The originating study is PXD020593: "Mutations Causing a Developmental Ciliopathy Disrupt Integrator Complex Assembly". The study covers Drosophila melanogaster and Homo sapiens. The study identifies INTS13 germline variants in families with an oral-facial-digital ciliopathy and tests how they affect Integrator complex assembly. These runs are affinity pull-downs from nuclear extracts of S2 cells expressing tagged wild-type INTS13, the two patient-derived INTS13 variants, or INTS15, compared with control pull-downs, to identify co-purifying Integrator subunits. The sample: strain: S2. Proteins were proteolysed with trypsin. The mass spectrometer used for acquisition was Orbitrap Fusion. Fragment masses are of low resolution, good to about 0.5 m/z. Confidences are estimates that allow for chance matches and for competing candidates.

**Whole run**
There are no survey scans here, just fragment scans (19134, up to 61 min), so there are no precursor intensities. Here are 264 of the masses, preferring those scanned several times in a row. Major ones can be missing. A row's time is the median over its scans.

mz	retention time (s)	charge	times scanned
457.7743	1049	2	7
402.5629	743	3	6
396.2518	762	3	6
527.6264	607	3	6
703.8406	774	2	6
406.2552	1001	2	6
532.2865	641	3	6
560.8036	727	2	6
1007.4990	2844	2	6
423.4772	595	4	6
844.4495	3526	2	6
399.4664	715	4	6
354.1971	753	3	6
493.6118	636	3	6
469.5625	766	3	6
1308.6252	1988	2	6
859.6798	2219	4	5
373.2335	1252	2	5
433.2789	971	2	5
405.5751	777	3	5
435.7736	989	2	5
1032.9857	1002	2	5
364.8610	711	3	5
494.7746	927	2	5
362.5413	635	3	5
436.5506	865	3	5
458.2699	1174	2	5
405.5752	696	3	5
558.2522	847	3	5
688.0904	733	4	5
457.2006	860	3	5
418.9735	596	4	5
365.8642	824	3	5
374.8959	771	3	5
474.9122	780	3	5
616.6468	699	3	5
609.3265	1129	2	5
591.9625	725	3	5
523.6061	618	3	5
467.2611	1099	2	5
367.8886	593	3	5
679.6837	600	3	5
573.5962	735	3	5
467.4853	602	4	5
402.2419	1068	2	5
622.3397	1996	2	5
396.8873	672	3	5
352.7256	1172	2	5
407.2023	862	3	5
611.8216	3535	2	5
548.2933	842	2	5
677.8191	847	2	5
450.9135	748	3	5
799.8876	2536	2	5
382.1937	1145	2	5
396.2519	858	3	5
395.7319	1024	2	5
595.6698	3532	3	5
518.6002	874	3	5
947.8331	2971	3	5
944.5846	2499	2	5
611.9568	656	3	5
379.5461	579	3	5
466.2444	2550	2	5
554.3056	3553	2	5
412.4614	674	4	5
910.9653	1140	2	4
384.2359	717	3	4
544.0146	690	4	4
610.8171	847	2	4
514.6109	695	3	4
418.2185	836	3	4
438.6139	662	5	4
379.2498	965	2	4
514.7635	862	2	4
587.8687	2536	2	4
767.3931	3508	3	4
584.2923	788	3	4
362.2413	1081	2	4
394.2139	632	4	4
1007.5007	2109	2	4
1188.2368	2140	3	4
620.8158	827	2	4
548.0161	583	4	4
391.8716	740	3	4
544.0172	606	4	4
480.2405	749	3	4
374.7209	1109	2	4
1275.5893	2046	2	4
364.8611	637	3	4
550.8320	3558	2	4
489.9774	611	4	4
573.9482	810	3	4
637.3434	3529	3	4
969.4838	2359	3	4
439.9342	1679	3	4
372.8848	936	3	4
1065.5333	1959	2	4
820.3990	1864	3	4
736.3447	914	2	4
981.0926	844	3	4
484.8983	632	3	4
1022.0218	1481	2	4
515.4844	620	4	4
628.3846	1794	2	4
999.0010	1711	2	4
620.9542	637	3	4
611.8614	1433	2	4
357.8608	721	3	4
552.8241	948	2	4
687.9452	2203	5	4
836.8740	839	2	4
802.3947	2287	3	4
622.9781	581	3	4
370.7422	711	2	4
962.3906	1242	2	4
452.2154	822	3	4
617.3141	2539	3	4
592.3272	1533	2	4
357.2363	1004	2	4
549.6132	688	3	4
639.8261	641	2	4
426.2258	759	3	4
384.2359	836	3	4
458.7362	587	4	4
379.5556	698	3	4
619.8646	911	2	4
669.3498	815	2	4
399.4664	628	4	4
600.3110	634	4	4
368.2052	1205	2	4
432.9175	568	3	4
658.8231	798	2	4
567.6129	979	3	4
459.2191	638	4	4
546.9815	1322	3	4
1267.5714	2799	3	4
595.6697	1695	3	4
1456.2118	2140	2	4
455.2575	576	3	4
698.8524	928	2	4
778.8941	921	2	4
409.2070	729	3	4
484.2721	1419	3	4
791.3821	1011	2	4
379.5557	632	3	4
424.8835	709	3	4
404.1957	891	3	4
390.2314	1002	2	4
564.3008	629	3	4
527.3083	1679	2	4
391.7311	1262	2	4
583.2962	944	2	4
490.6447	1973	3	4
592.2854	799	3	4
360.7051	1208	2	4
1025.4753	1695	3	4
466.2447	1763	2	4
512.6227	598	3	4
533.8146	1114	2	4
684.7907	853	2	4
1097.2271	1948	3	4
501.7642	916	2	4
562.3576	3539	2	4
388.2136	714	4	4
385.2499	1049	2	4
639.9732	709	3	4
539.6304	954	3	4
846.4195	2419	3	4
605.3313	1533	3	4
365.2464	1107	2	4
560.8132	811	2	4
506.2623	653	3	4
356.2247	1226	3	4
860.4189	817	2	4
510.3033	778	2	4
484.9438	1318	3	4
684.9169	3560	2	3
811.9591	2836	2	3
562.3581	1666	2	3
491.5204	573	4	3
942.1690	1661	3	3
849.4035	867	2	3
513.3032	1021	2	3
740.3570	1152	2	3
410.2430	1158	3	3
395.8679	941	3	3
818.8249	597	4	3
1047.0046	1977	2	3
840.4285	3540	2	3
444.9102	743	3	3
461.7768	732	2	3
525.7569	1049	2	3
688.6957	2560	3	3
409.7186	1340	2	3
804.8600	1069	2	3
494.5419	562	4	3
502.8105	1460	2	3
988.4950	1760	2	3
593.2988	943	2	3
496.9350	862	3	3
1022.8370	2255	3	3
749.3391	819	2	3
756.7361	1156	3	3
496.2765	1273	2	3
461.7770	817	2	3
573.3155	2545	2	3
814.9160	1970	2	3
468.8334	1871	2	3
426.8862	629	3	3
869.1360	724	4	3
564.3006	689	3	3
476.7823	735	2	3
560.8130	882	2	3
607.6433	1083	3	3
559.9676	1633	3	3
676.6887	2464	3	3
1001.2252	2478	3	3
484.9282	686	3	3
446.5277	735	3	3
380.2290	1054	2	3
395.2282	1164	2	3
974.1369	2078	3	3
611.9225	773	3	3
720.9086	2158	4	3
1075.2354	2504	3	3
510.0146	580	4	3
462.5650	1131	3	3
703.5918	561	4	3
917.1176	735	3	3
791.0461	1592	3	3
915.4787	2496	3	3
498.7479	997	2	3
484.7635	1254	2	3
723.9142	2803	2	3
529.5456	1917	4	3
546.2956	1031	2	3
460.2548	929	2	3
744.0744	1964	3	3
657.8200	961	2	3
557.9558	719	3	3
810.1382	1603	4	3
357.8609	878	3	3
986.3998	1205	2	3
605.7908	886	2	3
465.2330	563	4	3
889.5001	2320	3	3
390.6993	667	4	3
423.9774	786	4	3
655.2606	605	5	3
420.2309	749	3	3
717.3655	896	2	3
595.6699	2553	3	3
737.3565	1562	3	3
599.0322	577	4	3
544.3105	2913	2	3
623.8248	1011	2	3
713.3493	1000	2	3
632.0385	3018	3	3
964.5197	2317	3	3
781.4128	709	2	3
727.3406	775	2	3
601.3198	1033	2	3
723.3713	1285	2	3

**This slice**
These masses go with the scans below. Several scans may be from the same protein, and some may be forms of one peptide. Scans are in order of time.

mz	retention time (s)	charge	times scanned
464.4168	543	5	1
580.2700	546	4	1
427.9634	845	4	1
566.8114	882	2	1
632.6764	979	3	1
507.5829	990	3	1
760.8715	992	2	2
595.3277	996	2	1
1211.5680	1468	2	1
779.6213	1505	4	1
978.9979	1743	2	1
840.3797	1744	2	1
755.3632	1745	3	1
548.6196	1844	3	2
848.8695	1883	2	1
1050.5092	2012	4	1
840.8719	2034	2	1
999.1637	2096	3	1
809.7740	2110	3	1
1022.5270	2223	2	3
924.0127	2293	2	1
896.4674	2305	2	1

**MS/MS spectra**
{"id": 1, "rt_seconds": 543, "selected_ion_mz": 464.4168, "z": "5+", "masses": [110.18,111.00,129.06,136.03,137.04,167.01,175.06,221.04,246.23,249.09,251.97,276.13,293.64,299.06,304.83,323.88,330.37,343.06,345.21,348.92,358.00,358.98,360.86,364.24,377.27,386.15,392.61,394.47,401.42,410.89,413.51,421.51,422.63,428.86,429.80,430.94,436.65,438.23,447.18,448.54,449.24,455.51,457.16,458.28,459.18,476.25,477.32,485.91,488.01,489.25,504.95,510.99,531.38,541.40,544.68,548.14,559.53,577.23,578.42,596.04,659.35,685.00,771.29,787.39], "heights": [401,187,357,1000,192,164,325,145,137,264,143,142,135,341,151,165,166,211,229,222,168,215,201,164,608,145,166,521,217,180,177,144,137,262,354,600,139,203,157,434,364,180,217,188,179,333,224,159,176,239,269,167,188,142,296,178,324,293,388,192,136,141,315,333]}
Peak annotations: {"y1 +R": 175.06, "y2 +A": 246.23, "y3 +V": 345.21, "y4 +M": 476.25, "y5 +T": 577.23, "y7 +GH": 771.29, "y11 2+": 559.53, "b5": 659.35, "b5 2+": 330.37, "b6 +Q": 787.39, "b6 2+": 394.47, "b12 3+": 449.24, "b2-NH3": 249.09, "Imm-H": 110.18, "Imm-Y": 136.03}
Proposed peptide: HQQHQQHYGGSGTTGHTMVAR
Certainty: very high
Lower-ranked matches: -
Source protein: Transcription factor E2f1 (E2f1, Q27368)

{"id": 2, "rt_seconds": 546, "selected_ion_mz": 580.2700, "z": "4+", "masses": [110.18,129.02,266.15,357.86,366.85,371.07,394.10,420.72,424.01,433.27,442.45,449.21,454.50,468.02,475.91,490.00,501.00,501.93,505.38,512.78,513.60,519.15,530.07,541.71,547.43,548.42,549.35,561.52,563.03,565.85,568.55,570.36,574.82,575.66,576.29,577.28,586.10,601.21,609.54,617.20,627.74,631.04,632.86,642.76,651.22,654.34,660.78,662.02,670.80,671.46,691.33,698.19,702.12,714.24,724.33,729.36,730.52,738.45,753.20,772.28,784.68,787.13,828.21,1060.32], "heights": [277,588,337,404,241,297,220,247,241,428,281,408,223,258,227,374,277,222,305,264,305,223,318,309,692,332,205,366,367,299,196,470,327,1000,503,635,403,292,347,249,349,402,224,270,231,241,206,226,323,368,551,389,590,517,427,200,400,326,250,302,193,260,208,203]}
Peak annotations: {"y5": 577.28, "y6 +H": 714.24, "y6 2+": 357.86, "y14 2+": 698.19, "b2 +HQ": 266.15, "b3 +Q": 394.10, "b10 2+": 601.21}
Proposed peptide: HQQHQQHYGGSGTTGHTMVAR
Certainty: very high
Lower-ranked matches: -
Source protein: Transcription factor E2f1 (E2f1, Q27368)

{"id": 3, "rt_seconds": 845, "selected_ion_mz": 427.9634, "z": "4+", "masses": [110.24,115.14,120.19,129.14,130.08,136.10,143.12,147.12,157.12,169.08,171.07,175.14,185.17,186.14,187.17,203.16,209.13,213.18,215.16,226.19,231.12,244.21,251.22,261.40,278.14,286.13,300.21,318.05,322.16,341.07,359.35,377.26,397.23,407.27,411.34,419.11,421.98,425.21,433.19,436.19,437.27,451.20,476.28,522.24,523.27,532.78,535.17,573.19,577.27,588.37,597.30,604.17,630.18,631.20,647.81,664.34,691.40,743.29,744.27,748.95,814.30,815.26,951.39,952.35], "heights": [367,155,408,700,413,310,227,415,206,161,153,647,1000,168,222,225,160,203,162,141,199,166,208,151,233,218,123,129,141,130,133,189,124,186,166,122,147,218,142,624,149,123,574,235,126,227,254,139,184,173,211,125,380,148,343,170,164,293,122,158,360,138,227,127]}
Peak annotations: {"y1 +K": 147.12, "y3 +C(cam)E": 436.19, "y4 +H": 573.19, "y5 +G": 630.18, "y6 +I": 743.29, "y7 +A": 814.30, "y8 +H": 951.39, "y8 2+": 476.28, "y10 2+ +EI": 597.30, "y11 2+ +T": 647.81, "y12 2+ +S": 691.40, "y13 2+ +D": 748.95, "b2 +LV": 213.18, "y1-H2O": 129.14, "y3-NH3": 419.11, "a2": 185.17, "a3": 300.21, "y9 2+ or y14 3+": 532.78, "y3 13C": 437.27, "y5 13C": 631.20, "y6 13C": 744.27, "y7 13C": 815.26, "y8 13C": 952.35}
Proposed peptide: LVDSTEIHAIGHC(cam)EK
Certainty: very high
Lower-ranked matches: -
Source protein: Polycomb protein Scm (Scm, Q9VHA0)

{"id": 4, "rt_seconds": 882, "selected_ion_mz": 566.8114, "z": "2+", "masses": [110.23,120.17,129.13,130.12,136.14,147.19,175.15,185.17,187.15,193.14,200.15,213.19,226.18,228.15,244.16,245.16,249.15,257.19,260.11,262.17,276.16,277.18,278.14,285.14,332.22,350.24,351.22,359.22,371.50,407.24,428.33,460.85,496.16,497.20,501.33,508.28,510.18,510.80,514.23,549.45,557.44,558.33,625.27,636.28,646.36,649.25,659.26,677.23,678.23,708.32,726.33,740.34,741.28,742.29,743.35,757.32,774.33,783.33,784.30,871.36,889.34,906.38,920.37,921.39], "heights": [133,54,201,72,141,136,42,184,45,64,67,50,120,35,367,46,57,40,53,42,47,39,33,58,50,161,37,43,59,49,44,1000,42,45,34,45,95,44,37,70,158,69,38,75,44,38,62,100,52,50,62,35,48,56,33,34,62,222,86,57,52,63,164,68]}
Peak annotations: {"y1 +K": 147.19, "y2 +P": 244.16, "y3 +Y": 407.24, "y4 +T": 508.28, "y5 +Q": 636.28, "y6 +F": 783.33, "y7 +H": 920.37, "y7 2+": 460.85, "y8 2+ +V": 510.18, "b2 +LV": 213.19, "b3 +H": 350.24, "b4 +F": 497.20, "b5 +Q": 625.27, "b6 +T": 726.33, "b7 +Y": 889.34, "y1-H2O": 129.13, "y2-H2O": 226.18, "b3-H2O": 332.22, "b6-H2O": 708.32, "b7-H2O": 871.36, "a2": 185.17, "Imm-F": 120.17, "Imm-Y": 136.14, "b3 13C": 351.22, "y6 13C": 784.30, "y7 13C": 921.39}
Proposed peptide: LVHFQTYPK
Certainty: very high
Lower-ranked matches: -
Source protein: Integrator complex subunit 2 (IntS2, Q9VX31)

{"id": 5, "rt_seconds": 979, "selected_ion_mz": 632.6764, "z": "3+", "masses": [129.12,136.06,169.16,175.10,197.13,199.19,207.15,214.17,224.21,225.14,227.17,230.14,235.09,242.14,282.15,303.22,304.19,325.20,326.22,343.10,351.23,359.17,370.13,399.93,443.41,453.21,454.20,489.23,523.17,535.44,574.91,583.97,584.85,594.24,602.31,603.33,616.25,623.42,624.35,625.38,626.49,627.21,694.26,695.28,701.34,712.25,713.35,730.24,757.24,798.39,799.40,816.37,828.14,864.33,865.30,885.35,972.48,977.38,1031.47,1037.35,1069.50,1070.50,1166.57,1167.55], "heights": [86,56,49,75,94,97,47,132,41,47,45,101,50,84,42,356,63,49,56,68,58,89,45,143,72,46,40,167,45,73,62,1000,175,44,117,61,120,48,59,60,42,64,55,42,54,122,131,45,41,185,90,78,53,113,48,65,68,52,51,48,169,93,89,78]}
Peak annotations: {"y1 +R": 175.10, "y2 +K": 303.22, "y4 +AD": 489.23, "y5 +L": 602.31, "y6 +V": 701.34, "y7 +P": 798.39, "y7 2+": 399.93, "y9 +SS": 972.48, "y10 +P": 1069.50, "y10 2+": 535.44, "y11 +P": 1166.57, "y11 2+": 583.97, "y16 2+": 828.14, "b2 +QL": 242.14, "b3 +T": 343.10, "b7": 730.24, "b2-NH3": 225.14, "b3-NH3": 326.22, "b4-H2O": 453.21, "b7-H2O": 712.25, "a2": 214.17, "y14 2+ or b7-NH3": 713.35, "y5 13C": 603.33, "y10 13C": 1070.50, "y11 13C": 1167.55}
Proposed peptide: QLTQSATPPSSPVLADKR
Certainty: very high
Lower-ranked matches: -
Source protein: Polycomb protein Scm (Scm, Q9VHA0)

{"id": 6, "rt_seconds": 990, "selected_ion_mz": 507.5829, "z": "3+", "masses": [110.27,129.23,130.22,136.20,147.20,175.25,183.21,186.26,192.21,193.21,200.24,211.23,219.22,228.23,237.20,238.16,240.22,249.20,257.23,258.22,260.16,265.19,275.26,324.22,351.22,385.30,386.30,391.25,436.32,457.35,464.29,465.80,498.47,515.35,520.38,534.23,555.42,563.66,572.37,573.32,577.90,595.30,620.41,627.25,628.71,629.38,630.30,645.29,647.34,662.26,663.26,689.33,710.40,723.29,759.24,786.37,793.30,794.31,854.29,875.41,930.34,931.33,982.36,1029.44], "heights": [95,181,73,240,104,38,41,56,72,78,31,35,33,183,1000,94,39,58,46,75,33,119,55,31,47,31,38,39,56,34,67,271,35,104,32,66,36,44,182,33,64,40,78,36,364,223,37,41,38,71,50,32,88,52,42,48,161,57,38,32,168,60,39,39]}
Peak annotations: {"y1 +K": 147.20, "y2 +Q": 275.26, "y4 +MQ": 534.23, "y5 +Q": 662.26, "y6 +M": 793.30, "y7 +H": 930.34, "y7 2+": 465.80, "y8 +V": 1029.44, "y8 2+": 515.35, "y9 2+ +N": 572.37, "y10 2+ +L": 628.71, "y11 2+ +Y": 710.40, "b2 +TY": 265.19, "y5-NH3": 645.29, "a2": 237.20, "Imm-Y": 136.20, "y6 13C": 794.31, "y7 13C": 931.33}
Proposed peptide: TYLNVHMQMQQK
Certainty: very high
Lower-ranked matches: -
Source protein: Integrator complex subunit 2 (IntS2, Q9VX31)

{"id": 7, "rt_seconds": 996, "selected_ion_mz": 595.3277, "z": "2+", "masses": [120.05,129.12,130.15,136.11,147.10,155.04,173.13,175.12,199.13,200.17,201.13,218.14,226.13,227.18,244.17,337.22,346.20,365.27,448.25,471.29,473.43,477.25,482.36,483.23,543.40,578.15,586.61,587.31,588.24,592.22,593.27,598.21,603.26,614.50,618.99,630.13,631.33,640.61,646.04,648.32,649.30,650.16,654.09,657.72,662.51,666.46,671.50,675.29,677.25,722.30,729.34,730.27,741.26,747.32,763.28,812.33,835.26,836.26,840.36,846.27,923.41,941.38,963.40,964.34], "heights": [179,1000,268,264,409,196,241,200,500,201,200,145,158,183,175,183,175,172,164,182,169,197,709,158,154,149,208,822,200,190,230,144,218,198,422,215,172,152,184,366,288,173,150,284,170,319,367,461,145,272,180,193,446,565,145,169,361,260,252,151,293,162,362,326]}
Peak annotations: {"y1 +K": 147.10, "y2 +A": 218.14, "y5 +EDM": 593.27, "y6 +E": 722.30, "y7 +L": 835.26, "y8 +K": 963.40, "y8 2+": 482.36, "b2 +LI": 227.18, "y1-H2O": 129.12, "b3-H2O": 337.22, "a2": 199.13, "parent-H2O 2+": 586.61, "parent-NH3 2+": 587.31}
Proposed peptide: LIKLEEDMAK
Certainty: high
Lower-ranked matches: -
Source protein: Protein disulfide-isomerase (Pdi, P54399)

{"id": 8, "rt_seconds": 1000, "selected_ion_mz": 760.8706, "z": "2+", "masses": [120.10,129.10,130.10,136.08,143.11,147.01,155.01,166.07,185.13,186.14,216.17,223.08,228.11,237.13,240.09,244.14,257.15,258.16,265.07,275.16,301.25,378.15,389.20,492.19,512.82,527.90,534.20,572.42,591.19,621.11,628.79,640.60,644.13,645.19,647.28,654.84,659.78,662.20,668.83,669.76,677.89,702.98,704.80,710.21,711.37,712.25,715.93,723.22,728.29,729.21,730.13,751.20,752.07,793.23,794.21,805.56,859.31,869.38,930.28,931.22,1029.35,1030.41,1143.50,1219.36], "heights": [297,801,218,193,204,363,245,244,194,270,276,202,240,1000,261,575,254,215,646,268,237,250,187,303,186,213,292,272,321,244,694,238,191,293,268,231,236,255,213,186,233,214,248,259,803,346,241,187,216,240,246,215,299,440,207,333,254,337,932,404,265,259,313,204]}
Same neutral mass as scan 6, at another charge and at about the same time. Recurring here: that scan's y2, y4, y5, y6, y7, y8, y9 2+ and y10 2+.
Peak annotations: {"y1 +K": 147.01, "y2 +Q": 275.16, "y4 +MQ": 534.20, "y5 +Q": 662.20, "y6 +M": 793.23, "y7 +H": 930.28, "y8 +V": 1029.35, "y9 +N": 1143.50, "y9 2+": 572.42, "y10 2+ +L": 628.79, "b2 +TY": 265.07, "b3 +L": 378.15, "b4 +N": 492.19, "b5 +V": 591.19, "b6 +H": 728.29, "b7 +M": 859.31, "y1-H2O": 129.10, "y2-H2O": 257.15, "y5-NH3": 645.19, "a2": 237.13, "b6-H2O or y11 2+": 710.21, "parent-H2O 2+": 752.07, "Imm-Y": 136.08, "y6 13C": 794.21, "y7 13C": 931.22}
Proposed peptide: TYLNVHMQMQQK
Certainty: very high
Lower-ranked matches: -
Source protein: Integrator complex subunit 2 (IntS2, Q9VX31)

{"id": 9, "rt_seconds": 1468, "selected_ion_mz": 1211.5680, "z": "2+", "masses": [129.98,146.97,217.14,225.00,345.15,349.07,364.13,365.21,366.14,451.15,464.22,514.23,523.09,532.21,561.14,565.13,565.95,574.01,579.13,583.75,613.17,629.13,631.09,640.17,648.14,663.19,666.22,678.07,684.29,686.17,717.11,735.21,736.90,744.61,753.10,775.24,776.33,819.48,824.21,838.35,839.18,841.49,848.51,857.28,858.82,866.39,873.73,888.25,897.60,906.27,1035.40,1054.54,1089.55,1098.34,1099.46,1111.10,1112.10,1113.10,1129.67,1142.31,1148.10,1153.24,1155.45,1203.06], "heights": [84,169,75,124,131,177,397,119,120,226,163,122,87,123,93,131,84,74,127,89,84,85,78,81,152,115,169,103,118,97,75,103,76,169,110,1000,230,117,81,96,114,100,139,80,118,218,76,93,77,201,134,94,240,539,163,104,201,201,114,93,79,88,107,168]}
Peak annotations: {"y1 +K": 146.97, "y3 +SD": 349.07, "y4 +D": 464.22, "y5 +T": 565.13, "y7 +PL": 775.24, "y9 +EM": 1035.40, "y20 2+": 1098.34, "b3 +ILH": 364.13, "b4 +S": 451.15, "b5 +Q": 579.13, "b6 +S": 666.22, "b8 +SL": 866.39, "b10 +GM": 1054.54, "b11 +T": 1155.45, "y1-NH3": 129.98, "b5-H2O": 561.14, "b7-H2O": 735.21, "a8": 838.35, "y8 or b9-NH3": 906.27, "b3 13C": 365.21, "y7 13C": 776.33}
Proposed peptide: ILHSQSSLGMTTMEMPLTDSDK
Certainty: very high
Lower-ranked matches: -
Source protein: Integrator complex subunit 2 (IntS2, Q9VX31)

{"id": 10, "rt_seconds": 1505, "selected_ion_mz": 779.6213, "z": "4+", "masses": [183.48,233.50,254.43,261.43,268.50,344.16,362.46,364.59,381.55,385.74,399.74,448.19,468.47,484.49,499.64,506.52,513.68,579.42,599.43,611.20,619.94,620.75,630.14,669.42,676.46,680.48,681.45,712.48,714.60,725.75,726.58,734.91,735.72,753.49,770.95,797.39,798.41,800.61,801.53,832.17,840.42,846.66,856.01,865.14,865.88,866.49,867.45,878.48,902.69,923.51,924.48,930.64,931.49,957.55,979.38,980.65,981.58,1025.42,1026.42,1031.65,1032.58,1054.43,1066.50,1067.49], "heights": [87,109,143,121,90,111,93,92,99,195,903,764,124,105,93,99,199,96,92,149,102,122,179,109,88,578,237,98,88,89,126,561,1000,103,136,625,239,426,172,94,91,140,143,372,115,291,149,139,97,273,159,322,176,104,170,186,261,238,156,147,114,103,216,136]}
Relative to scan 9, this peptide measures about 693.33 Da heavier. The peaks in common include scan 9's b8 and b10. Shifted by that mass: scan 9's y1 to 840.42 (y6 here).
Peak annotations: {"y4": 599.43, "y5 +L": 712.48, "y6 +K": 840.42, "y12 2+": 734.91, "y13 2+ +M": 800.61, "y14 2+ +E": 865.14, "y15 2+ +M": 930.64, "y17 2+ +TT": 1031.65, "y22 3+": 846.66, "b7": 753.49, "b8 +L": 866.49, "b9 +G": 923.51, "b10 +M": 1054.43, "b5 or y9 2+": 579.42, "b8 13C": 867.45, "b9 13C": 924.48}
Proposed peptide: ILHSQSSLGMTTMEMPLTDSDKLC(cam)TYR
Certainty: very high
Lower-ranked matches: -
Source protein: Integrator complex subunit 2 (IntS2, Q9VX31)

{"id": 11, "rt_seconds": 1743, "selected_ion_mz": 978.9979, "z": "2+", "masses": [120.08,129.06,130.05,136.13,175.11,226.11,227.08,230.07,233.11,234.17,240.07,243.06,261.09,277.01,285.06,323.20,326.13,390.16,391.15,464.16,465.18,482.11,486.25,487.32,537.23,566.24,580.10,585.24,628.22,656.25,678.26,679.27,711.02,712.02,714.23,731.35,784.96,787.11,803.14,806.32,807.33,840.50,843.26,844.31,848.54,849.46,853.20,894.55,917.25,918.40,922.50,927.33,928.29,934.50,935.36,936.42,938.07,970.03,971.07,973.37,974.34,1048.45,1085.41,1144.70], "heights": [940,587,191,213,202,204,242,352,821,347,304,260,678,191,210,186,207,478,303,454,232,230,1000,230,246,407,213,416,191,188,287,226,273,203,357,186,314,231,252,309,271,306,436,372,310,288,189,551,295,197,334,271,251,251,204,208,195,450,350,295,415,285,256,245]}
Peak annotations: {"y1 +R": 175.11, "y4 +PTI": 486.25, "y5 +V": 585.24, "y6 +E": 714.23, "y7 +E": 843.26, "y9 +NK": 1085.41, "y12 2+ +FGM": 711.02, "y15 2+ +FEF": 922.50, "b2 +IF": 261.09, "b3 +E": 390.16, "b4 +F": 537.23, "b2-H2O": 243.06, "a2": 233.11, "a5": 656.25, "parent-H2O 2+": 970.03, "Imm-F": 120.08, "y4 13C": 487.32}
Proposed peptide: IFEFFGMNKEEVPTIR
Certainty: very high
Lower-ranked matches: -
Source protein: Protein disulfide-isomerase (Pdi, P54399)

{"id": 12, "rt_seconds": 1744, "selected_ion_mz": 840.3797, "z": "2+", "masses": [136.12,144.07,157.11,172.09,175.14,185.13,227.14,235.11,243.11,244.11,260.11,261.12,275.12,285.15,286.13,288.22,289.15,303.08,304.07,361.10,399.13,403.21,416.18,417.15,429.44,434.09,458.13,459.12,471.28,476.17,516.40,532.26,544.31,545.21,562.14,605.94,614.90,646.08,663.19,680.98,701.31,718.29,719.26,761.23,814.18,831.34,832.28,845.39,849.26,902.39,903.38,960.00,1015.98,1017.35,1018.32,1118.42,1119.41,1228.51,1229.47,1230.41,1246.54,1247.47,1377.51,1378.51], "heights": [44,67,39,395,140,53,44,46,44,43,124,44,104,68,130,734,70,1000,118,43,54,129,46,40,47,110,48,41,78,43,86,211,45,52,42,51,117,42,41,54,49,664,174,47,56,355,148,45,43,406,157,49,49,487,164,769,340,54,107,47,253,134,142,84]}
Peak annotations: {"y1 +R": 175.14, "y2 +L": 288.22, "y3 +D": 403.21, "y4 +E": 532.26, "y5 +W": 718.29, "y7 +AI": 902.39, "y8 +D": 1017.35, "y9 +T": 1118.42, "y10 +Q": 1246.54, "y11 +M": 1377.51, "b2 +NG": 172.09, "b3 +M": 303.08, "b4 +M": 434.09, "b5 +Q": 562.14, "b6 +T": 663.19, "b8 +DA": 849.26, "y1-H2O": 157.11, "y5-NH3": 701.31, "y10-H2O": 1228.51, "y10-NH3": 1229.47, "y10-H2O 2+": 614.90, "b3-H2O": 285.15, "b3-NH3": 286.13, "b4-H2O": 416.18, "b5-NH3": 545.21, "b6-NH3": 646.08, "b7-NH3": 761.23, "a2": 144.07, "a3": 275.12, "y5 13C": 719.26, "y7 13C": 903.38, "y8 13C": 1018.32, "y9 13C": 1119.41, "y10-NH3 13C": 1230.41, "y10 13C": 1247.47, "y11 13C": 1378.51}
Proposed peptide: NGMMQTDAIWEDLR
Certainty: very high
Lower-ranked matches: -
Source protein: Integrator complex subunit 2 (IntS2, Q9VX31)

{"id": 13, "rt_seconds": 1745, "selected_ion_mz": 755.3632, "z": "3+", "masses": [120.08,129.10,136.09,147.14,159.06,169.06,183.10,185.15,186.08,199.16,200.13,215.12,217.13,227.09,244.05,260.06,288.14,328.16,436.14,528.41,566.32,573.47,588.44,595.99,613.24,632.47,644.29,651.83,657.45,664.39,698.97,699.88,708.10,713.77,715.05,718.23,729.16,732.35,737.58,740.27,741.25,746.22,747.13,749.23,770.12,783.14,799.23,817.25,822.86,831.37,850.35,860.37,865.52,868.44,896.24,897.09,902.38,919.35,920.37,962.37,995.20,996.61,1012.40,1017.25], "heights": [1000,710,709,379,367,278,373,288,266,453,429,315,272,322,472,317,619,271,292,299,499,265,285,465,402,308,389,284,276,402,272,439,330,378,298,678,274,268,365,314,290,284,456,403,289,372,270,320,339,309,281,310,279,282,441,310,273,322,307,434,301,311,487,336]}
Peak annotations: nothing assigned
Proposed peptide: unidentified

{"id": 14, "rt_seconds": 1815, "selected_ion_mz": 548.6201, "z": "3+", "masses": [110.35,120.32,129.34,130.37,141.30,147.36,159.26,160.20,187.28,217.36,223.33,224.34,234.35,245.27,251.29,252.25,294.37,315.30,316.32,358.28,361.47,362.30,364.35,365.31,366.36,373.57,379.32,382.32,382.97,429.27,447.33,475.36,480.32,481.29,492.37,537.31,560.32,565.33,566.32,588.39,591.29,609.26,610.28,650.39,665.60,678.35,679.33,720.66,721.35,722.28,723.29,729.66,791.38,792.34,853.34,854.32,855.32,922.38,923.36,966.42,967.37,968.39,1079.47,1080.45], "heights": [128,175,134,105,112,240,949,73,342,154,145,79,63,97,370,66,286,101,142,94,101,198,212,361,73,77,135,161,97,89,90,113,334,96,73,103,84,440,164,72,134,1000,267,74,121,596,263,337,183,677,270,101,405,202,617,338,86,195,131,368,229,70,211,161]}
Peak annotations: {"y2 +FK": 294.37, "y3 +A": 365.31, "y4 +D": 480.32, "y5 +E": 609.26, "y6 +I": 722.28, "y7 +M": 853.34, "y8 +I": 966.42, "y9 +I": 1079.47, "y11 2+ +LH": 665.60, "y12 2+ +Q": 729.66, "b2 +DA": 187.28, "b3 +Q": 315.30, "b5 +LH": 565.33, "b6 +I": 678.35, "b7 +I": 791.38, "b8 +M": 922.38, "y5-H2O": 591.29, "a2": 159.26, "a5": 537.31, "a6": 650.39, "y3 13C": 366.36, "y4 13C": 481.29, "b5 13C": 566.32, "y5 13C": 610.28, "b6 13C": 679.33, "y6 13C": 723.29, "b7 13C": 792.34, "y7 13C": 854.32, "b8 13C": 923.36, "y8 13C": 967.37, "y9 13C": 1080.45}
Proposed peptide: DAQLHIIMIEDAFK
Certainty: very high
Lower-ranked matches: -
Source protein: Integrator complex subunit 2 (IntS2, Q9VX31)

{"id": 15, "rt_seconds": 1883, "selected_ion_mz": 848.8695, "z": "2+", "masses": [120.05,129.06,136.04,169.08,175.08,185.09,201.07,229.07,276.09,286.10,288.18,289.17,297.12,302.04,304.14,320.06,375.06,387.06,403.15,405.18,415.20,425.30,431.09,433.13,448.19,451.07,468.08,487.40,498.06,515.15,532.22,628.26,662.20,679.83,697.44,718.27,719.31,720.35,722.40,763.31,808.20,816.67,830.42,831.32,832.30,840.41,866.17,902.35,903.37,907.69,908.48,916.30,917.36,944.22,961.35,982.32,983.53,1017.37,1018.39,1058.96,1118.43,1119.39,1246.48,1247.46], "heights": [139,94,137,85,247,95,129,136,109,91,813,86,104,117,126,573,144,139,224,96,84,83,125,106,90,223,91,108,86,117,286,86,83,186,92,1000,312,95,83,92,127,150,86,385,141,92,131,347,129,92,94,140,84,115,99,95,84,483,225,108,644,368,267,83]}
Relative to scan 12, the neutral mass is about 16.98 Da heavier. Shared peaks include that scan's y2, y3, y4, y5, y7, y8, y9 and y10. Moved by the same mass: scan 12's b4 to 451.07, b8 to 866.17.
Peak annotations: {"y1 +R": 175.08, "y2 +L": 288.18, "y3 +D": 403.15, "y4 +E": 532.22, "y5 +W": 718.27, "y6 +I": 831.32, "y7 +A": 902.35, "y8 +D": 1017.37, "y9 +T": 1118.43, "y10 +Q": 1246.48, "y11 2+ +M(ox)": 697.44, "b3 +N(deam)GM": 304.14, "b4 +M(ox)": 451.07, "b8": 866.17, "y4-NH3": 515.15, "b6-H2O": 662.20, "b9-H2O": 961.35, "a3": 276.09, "y5 13C": 719.31, "y6 13C": 832.30, "y7 13C": 903.37, "y8 13C": 1018.39, "y9 13C": 1119.39, "y10 13C": 1247.46}
Proposed peptide: N(deam)GMM(ox)QTDAIWEDLR
Certainty: low
Lower-ranked matches: N(deam)GM(ox)MQTDAIWEDLR (low)
Localization is not certain.
Source protein: Integrator complex subunit 2 (IntS2, Q9VX31)

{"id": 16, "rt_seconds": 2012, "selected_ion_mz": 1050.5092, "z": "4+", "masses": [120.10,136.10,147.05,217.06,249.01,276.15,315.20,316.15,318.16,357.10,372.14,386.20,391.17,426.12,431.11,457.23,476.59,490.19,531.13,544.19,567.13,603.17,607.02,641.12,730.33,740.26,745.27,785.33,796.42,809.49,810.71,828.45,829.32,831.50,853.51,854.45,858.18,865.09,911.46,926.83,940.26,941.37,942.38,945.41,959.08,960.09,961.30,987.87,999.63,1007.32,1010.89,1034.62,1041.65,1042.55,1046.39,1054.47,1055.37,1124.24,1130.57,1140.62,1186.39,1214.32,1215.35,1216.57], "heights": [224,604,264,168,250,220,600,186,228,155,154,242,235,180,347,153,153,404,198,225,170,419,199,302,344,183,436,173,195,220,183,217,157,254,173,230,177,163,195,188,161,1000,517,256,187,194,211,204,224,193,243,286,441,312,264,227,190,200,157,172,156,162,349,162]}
Peak annotations: {"y1 +K": 147.05, "y3 +PA": 315.20, "y4 +A": 386.20, "y5 +A": 457.23, "y8 +GSE": 730.33, "y9 +T": 831.50, "b4": 426.12, "b9": 809.49, "b17 2+": 865.09, "b26 3+": 945.41, "Imm-F": 120.10, "Imm-Y": 136.10}
Proposed peptide: KLLASGAPAPTGPFQYESFHVFDWDAYLEETGSEAAPAK as its M+1 isotope
Certainty: high
Lower-ranked matches: -
Source protein: Polycomb protein Scm (Scm, Q9VHA0)

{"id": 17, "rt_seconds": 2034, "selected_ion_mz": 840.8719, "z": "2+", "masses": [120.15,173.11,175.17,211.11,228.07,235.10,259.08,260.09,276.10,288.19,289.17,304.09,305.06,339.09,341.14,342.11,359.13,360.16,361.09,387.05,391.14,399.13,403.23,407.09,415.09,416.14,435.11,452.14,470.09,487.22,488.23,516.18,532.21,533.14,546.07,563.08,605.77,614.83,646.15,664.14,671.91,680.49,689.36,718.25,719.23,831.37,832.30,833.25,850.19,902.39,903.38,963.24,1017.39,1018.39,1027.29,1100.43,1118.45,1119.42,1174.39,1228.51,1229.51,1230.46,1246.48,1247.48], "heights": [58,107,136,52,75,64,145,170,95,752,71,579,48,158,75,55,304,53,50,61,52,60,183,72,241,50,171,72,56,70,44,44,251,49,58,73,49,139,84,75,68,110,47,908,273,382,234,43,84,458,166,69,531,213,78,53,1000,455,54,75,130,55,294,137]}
Against scan 12, this peptide measures about 0.98 Da heavier. Shared peaks include scan 12's y2, y3, y4, y5, y7, y8, y9 and y10.
Peak annotations: {"y1 +R": 175.17, "y2 +L": 288.19, "y3 +D": 403.23, "y4 +E": 532.21, "y5 +W": 718.25, "y6 +I": 831.37, "y7 +A": 902.39, "y8 +D": 1017.39, "y9 +T": 1118.45, "y10 +Q": 1246.48, "y11 2+ +M": 689.36, "b2 +N(deam)G": 173.11, "b3 +M": 304.09, "b4 +M": 435.11, "b5 +Q": 563.08, "b6 +T": 664.14, "b8 +DA": 850.19, "b9 +I": 963.24, "y9-H2O": 1100.43, "y10-H2O": 1228.51, "y10-NH3": 1229.51, "y10-H2O 2+": 614.83, "y11-H2O 2+": 680.49, "b5-NH3": 546.07, "b6-H2O": 646.15, "a3": 276.10, "a4": 407.09, "y4 13C": 533.14, "y5 13C": 719.23, "y6 13C": 832.30, "y7 13C": 903.38, "y8 13C": 1018.39, "y9 13C": 1119.42, "y10-NH3 13C": 1230.46, "y10 13C": 1247.48}
Proposed peptide: N(deam)GMMQTDAIWEDLR
Certainty: very high
Lower-ranked matches: -
Source protein: Integrator complex subunit 2 (IntS2, Q9VX31)

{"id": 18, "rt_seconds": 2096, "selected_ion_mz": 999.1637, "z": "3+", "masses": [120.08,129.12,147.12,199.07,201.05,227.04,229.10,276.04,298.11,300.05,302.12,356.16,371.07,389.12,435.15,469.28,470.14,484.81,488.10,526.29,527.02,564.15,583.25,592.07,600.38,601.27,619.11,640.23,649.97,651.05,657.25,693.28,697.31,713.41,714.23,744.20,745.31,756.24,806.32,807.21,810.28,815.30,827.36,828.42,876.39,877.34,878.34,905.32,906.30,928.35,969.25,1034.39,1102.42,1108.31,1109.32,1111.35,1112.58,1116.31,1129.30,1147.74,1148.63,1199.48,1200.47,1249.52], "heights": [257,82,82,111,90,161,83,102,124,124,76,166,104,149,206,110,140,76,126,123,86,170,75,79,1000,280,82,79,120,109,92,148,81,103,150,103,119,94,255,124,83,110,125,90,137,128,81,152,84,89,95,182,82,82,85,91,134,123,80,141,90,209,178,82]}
Peak annotations: {"y1 +K": 147.12, "y7": 876.39, "y9 +PE": 1102.42, "y10 +P": 1199.48, "y10 2+": 600.38, "b2 +IL": 227.04, "b5 +NNA": 526.29, "b6 +M": 657.25, "b7 +V": 756.24, "b8 +A": 827.36, "b11 2+ +PEE": 592.07, "b20 2+": 1109.32, "y2-H2O": 276.04, "y3-H2O": 389.12, "b6-NH3": 640.23, "b8-NH3": 810.28, "a2": 199.07, "Imm-F": 120.08, "y10 13C": 1200.47}
Proposed peptide: ILNNAMVAPEEIFQPEPPEPEENLFK
Certainty: high
Lower-ranked matches: -
Source protein: Polycomb protein Scm (Scm, Q9VHA0)

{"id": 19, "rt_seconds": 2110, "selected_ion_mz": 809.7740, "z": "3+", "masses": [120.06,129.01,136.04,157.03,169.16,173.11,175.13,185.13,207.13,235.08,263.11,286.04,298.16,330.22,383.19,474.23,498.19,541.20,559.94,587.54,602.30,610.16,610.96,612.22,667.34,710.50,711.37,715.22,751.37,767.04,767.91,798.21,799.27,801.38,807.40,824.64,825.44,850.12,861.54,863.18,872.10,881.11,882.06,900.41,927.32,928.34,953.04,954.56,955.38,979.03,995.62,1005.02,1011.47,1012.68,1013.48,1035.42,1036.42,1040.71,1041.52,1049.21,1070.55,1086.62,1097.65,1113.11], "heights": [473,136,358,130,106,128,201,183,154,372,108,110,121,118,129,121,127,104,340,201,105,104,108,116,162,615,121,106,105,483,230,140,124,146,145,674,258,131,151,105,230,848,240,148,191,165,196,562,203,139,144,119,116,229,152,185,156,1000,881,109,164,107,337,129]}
Peak annotations: {"y1 +R": 175.13, "y5": 541.20, "y10 2+": 559.94, "y13 2+ +SIT": 710.50, "y13 3+": 474.23, "y14 2+ +I": 767.04, "y15 2+ +D": 824.64, "y16 2+ +L": 881.11, "y17 2+ +F": 954.56, "y19 2+ +GD": 1040.71, "b2 +FS": 235.08, "b6": 667.34, "y1-H2O": 157.03, "a2": 207.13, "b3-H2O or y3-NH3": 330.22, "Imm-F": 120.06}
Proposed peptide: FSIGDFLDISITPPNRLPPTAR
Certainty: very high
Lower-ranked matches: -
Source protein: Histone deacetylase complex subunit SAP18 (Bin1, Q9VEX9)

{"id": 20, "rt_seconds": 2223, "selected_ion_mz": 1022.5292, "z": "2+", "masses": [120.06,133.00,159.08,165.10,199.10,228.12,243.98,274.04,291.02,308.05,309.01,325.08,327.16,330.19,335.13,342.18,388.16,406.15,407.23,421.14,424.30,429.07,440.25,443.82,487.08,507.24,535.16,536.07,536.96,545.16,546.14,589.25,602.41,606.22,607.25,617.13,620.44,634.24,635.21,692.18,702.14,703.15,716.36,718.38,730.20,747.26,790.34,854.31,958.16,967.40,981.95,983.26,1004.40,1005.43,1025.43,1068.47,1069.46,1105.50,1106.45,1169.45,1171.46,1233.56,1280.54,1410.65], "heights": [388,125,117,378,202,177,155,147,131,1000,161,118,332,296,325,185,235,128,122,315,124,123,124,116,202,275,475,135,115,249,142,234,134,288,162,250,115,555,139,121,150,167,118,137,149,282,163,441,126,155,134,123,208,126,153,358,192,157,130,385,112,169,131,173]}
Peak annotations: {"y3 +STK": 335.13, "y4 +A": 406.15, "y5 +T": 507.24, "y6 +L": 620.44, "y8 +SM(ox)": 854.31, "y9 +L": 967.40, "y10 +T": 1068.47, "y11 +T": 1169.45, "y13 +IQ": 1410.65, "b2 +FC(cam)": 308.05, "b3 +L": 421.14, "b4 +N": 535.16, "b5 +V": 634.24, "b6 +I": 747.26, "y4-H2O": 388.16, "y12-NH3": 1280.54, "b5-NH3": 617.13, "b6-NH3": 730.20, "a5": 606.22, "b4 13C": 536.07, "b5 13C": 635.21, "y10 13C": 1069.46}
Proposed peptide: FC(cam)LNVIQTTLSM(ox)LTASTK
Certainty: very high
Lower-ranked matches: -
Source protein: Integrator complex subunit 2 (IntS2, Q9VX31)

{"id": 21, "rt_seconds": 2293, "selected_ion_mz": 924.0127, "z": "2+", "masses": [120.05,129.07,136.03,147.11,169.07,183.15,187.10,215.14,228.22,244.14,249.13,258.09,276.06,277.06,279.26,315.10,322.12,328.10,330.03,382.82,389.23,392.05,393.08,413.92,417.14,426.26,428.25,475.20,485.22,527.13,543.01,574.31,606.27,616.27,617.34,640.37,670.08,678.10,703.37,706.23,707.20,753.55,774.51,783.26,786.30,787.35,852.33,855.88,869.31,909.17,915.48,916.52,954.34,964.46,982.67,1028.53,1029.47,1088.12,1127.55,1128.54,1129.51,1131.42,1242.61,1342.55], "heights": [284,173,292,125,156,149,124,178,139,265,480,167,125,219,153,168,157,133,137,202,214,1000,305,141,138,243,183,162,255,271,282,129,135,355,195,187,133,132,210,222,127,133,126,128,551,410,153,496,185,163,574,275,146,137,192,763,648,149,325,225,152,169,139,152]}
Peak annotations: {"y1 +K": 147.11, "y2 +E": 276.06, "y3 +L": 389.23, "y5 +NI": 616.27, "y7 +GI": 786.30, "y9 +LE": 1028.53, "y10 +V": 1127.55, "y12 +TN": 1342.55, "b2 +IY": 277.06, "b3 +D": 392.05, "b5 +IT": 606.27, "y1-H2O": 129.07, "y2-H2O": 258.09, "y4-NH3": 485.22, "a2": 249.13, "Imm-Y": 136.03, "b3 13C": 393.08, "y10 13C": 1128.54}
Proposed peptide: IYDITNVLEGINILEK
Certainty: very high
Lower-ranked matches: -
Source protein: Transcription factor E2f1 (E2f1, Q27368)

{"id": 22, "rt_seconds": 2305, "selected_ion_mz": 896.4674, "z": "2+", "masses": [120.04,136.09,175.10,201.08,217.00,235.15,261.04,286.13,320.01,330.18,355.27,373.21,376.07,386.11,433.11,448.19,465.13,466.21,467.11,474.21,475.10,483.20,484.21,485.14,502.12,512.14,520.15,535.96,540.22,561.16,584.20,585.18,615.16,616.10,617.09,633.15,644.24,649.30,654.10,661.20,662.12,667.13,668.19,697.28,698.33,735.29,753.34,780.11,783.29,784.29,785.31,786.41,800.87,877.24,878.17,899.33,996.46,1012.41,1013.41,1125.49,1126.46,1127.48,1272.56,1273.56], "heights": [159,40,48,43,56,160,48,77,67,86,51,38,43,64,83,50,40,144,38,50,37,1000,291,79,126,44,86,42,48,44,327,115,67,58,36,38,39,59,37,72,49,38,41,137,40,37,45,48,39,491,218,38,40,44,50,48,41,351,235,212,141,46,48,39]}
Against scan 19, this peptide measures about 635.38 Da lighter. Recurring here: scan 19's b2, b6 and y1.
Peak annotations: {"y1 +R": 175.10, "y3 +PN": 386.11, "y4 +P": 483.20, "y5 +T": 584.20, "y6 +I": 697.28, "y7 +S": 784.29, "y9 +DI": 1012.41, "y10 +L": 1125.49, "y11 +F": 1272.56, "b2 +FS": 235.15, "b5 +IGD": 520.15, "b6 +F": 667.13, "y4-H2O": 465.13, "y4-NH3": 466.21, "b2-H2O": 217.00, "b3-H2O": 330.18, "b5-H2O": 502.12, "b6-H2O": 649.30, "b8-H2O": 877.24, "a3": 320.01, "y4-NH3 13C": 467.11, "y4 13C": 484.21, "y5 13C": 585.18, "y6 13C": 698.33, "y7 13C": 785.31, "y9 13C": 1013.41, "y10 13C": 1126.46, "y11 13C": 1273.56}
Proposed peptide: FSIGDFLDISITPPNR
Certainty: very high
Lower-ranked matches: -
Source protein: Histone deacetylase complex subunit SAP18 (Bin1, Q9VEX9)

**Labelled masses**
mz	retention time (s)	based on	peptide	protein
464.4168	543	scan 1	HQQHQQHYGGSGTTGHTMVAR	E2f1
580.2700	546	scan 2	HQQHQQHYGGSGTTGHTMVAR	E2f1
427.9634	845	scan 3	LVDSTEIHAIGHC(cam)EK	Scm
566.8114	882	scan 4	LVHFQTYPK	IntS2
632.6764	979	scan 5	QLTQSATPPSSPVLADKR	Scm
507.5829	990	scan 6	TYLNVHMQMQQK	IntS2
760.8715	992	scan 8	TYLNVHMQMQQK	IntS2
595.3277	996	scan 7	LIKLEEDMAK	Pdi
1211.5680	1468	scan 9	ILHSQSSLGMTTMEMPLTDSDK	IntS2
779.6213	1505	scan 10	ILHSQSSLGMTTMEMPLTDSDKLC(cam)TYR	IntS2
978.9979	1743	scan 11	IFEFFGMNKEEVPTIR	Pdi
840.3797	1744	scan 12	NGMMQTDAIWEDLR	IntS2
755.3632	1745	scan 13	unlabelled	-
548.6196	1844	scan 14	DAQLHIIMIEDAFK	IntS2
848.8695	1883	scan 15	N(deam)GMM(ox)QTDAIWEDLR (site uncertain)	IntS2
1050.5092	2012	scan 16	KLLASGAPAPTGPFQYESFHVFDWDAYLEETGSEAAPAK as its M+1 isotope	Scm
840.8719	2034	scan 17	N(deam)GMMQTDAIWEDLR	IntS2
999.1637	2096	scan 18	ILNNAMVAPEEIFQPEPPEPEENLFK	Scm
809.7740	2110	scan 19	FSIGDFLDISITPPNRLPPTAR	Bin1
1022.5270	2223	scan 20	FC(cam)LNVIQTTLSM(ox)LTASTK	IntS2
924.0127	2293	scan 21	IYDITNVLEGINILEK	E2f1
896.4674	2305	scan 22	FSIGDFLDISITPPNR	Bin1

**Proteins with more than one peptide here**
- Scans 1, 2 and 21: 2 peptides of Transcription factor E2f1 (E2f1, Q27368). These scans cover residues 30-50 and 294-309 of its 805 residues.
- Scans 3, 5, 16 and 18: 4 peptides of Polycomb protein Scm (Scm, Q9VHA0). These scans cover residues 154-192, 251-265, 290-315 and 540-557 of its 877 residues.
- Scans 4, 6, 8, 9, 10, 12, 14, 15, 17 and 20: 7 peptides of Integrator complex subunit 2 (IntS2, Q9VX31). These scans cover residues 846-857, 863-876, 935-943, 1000-1017 and 1052-1092 of its 1105 residues.
- Scans 7 and 11: 2 peptides of Protein disulfide-isomerase (Pdi, P54399). These scans cover residues 301-326 of its 496 residues.
- Scans 19 and 22: 2 peptides of Histone deacetylase complex subunit SAP18 (Bin1, Q9VEX9). These scans cover residues 124-145 of its 150 residues.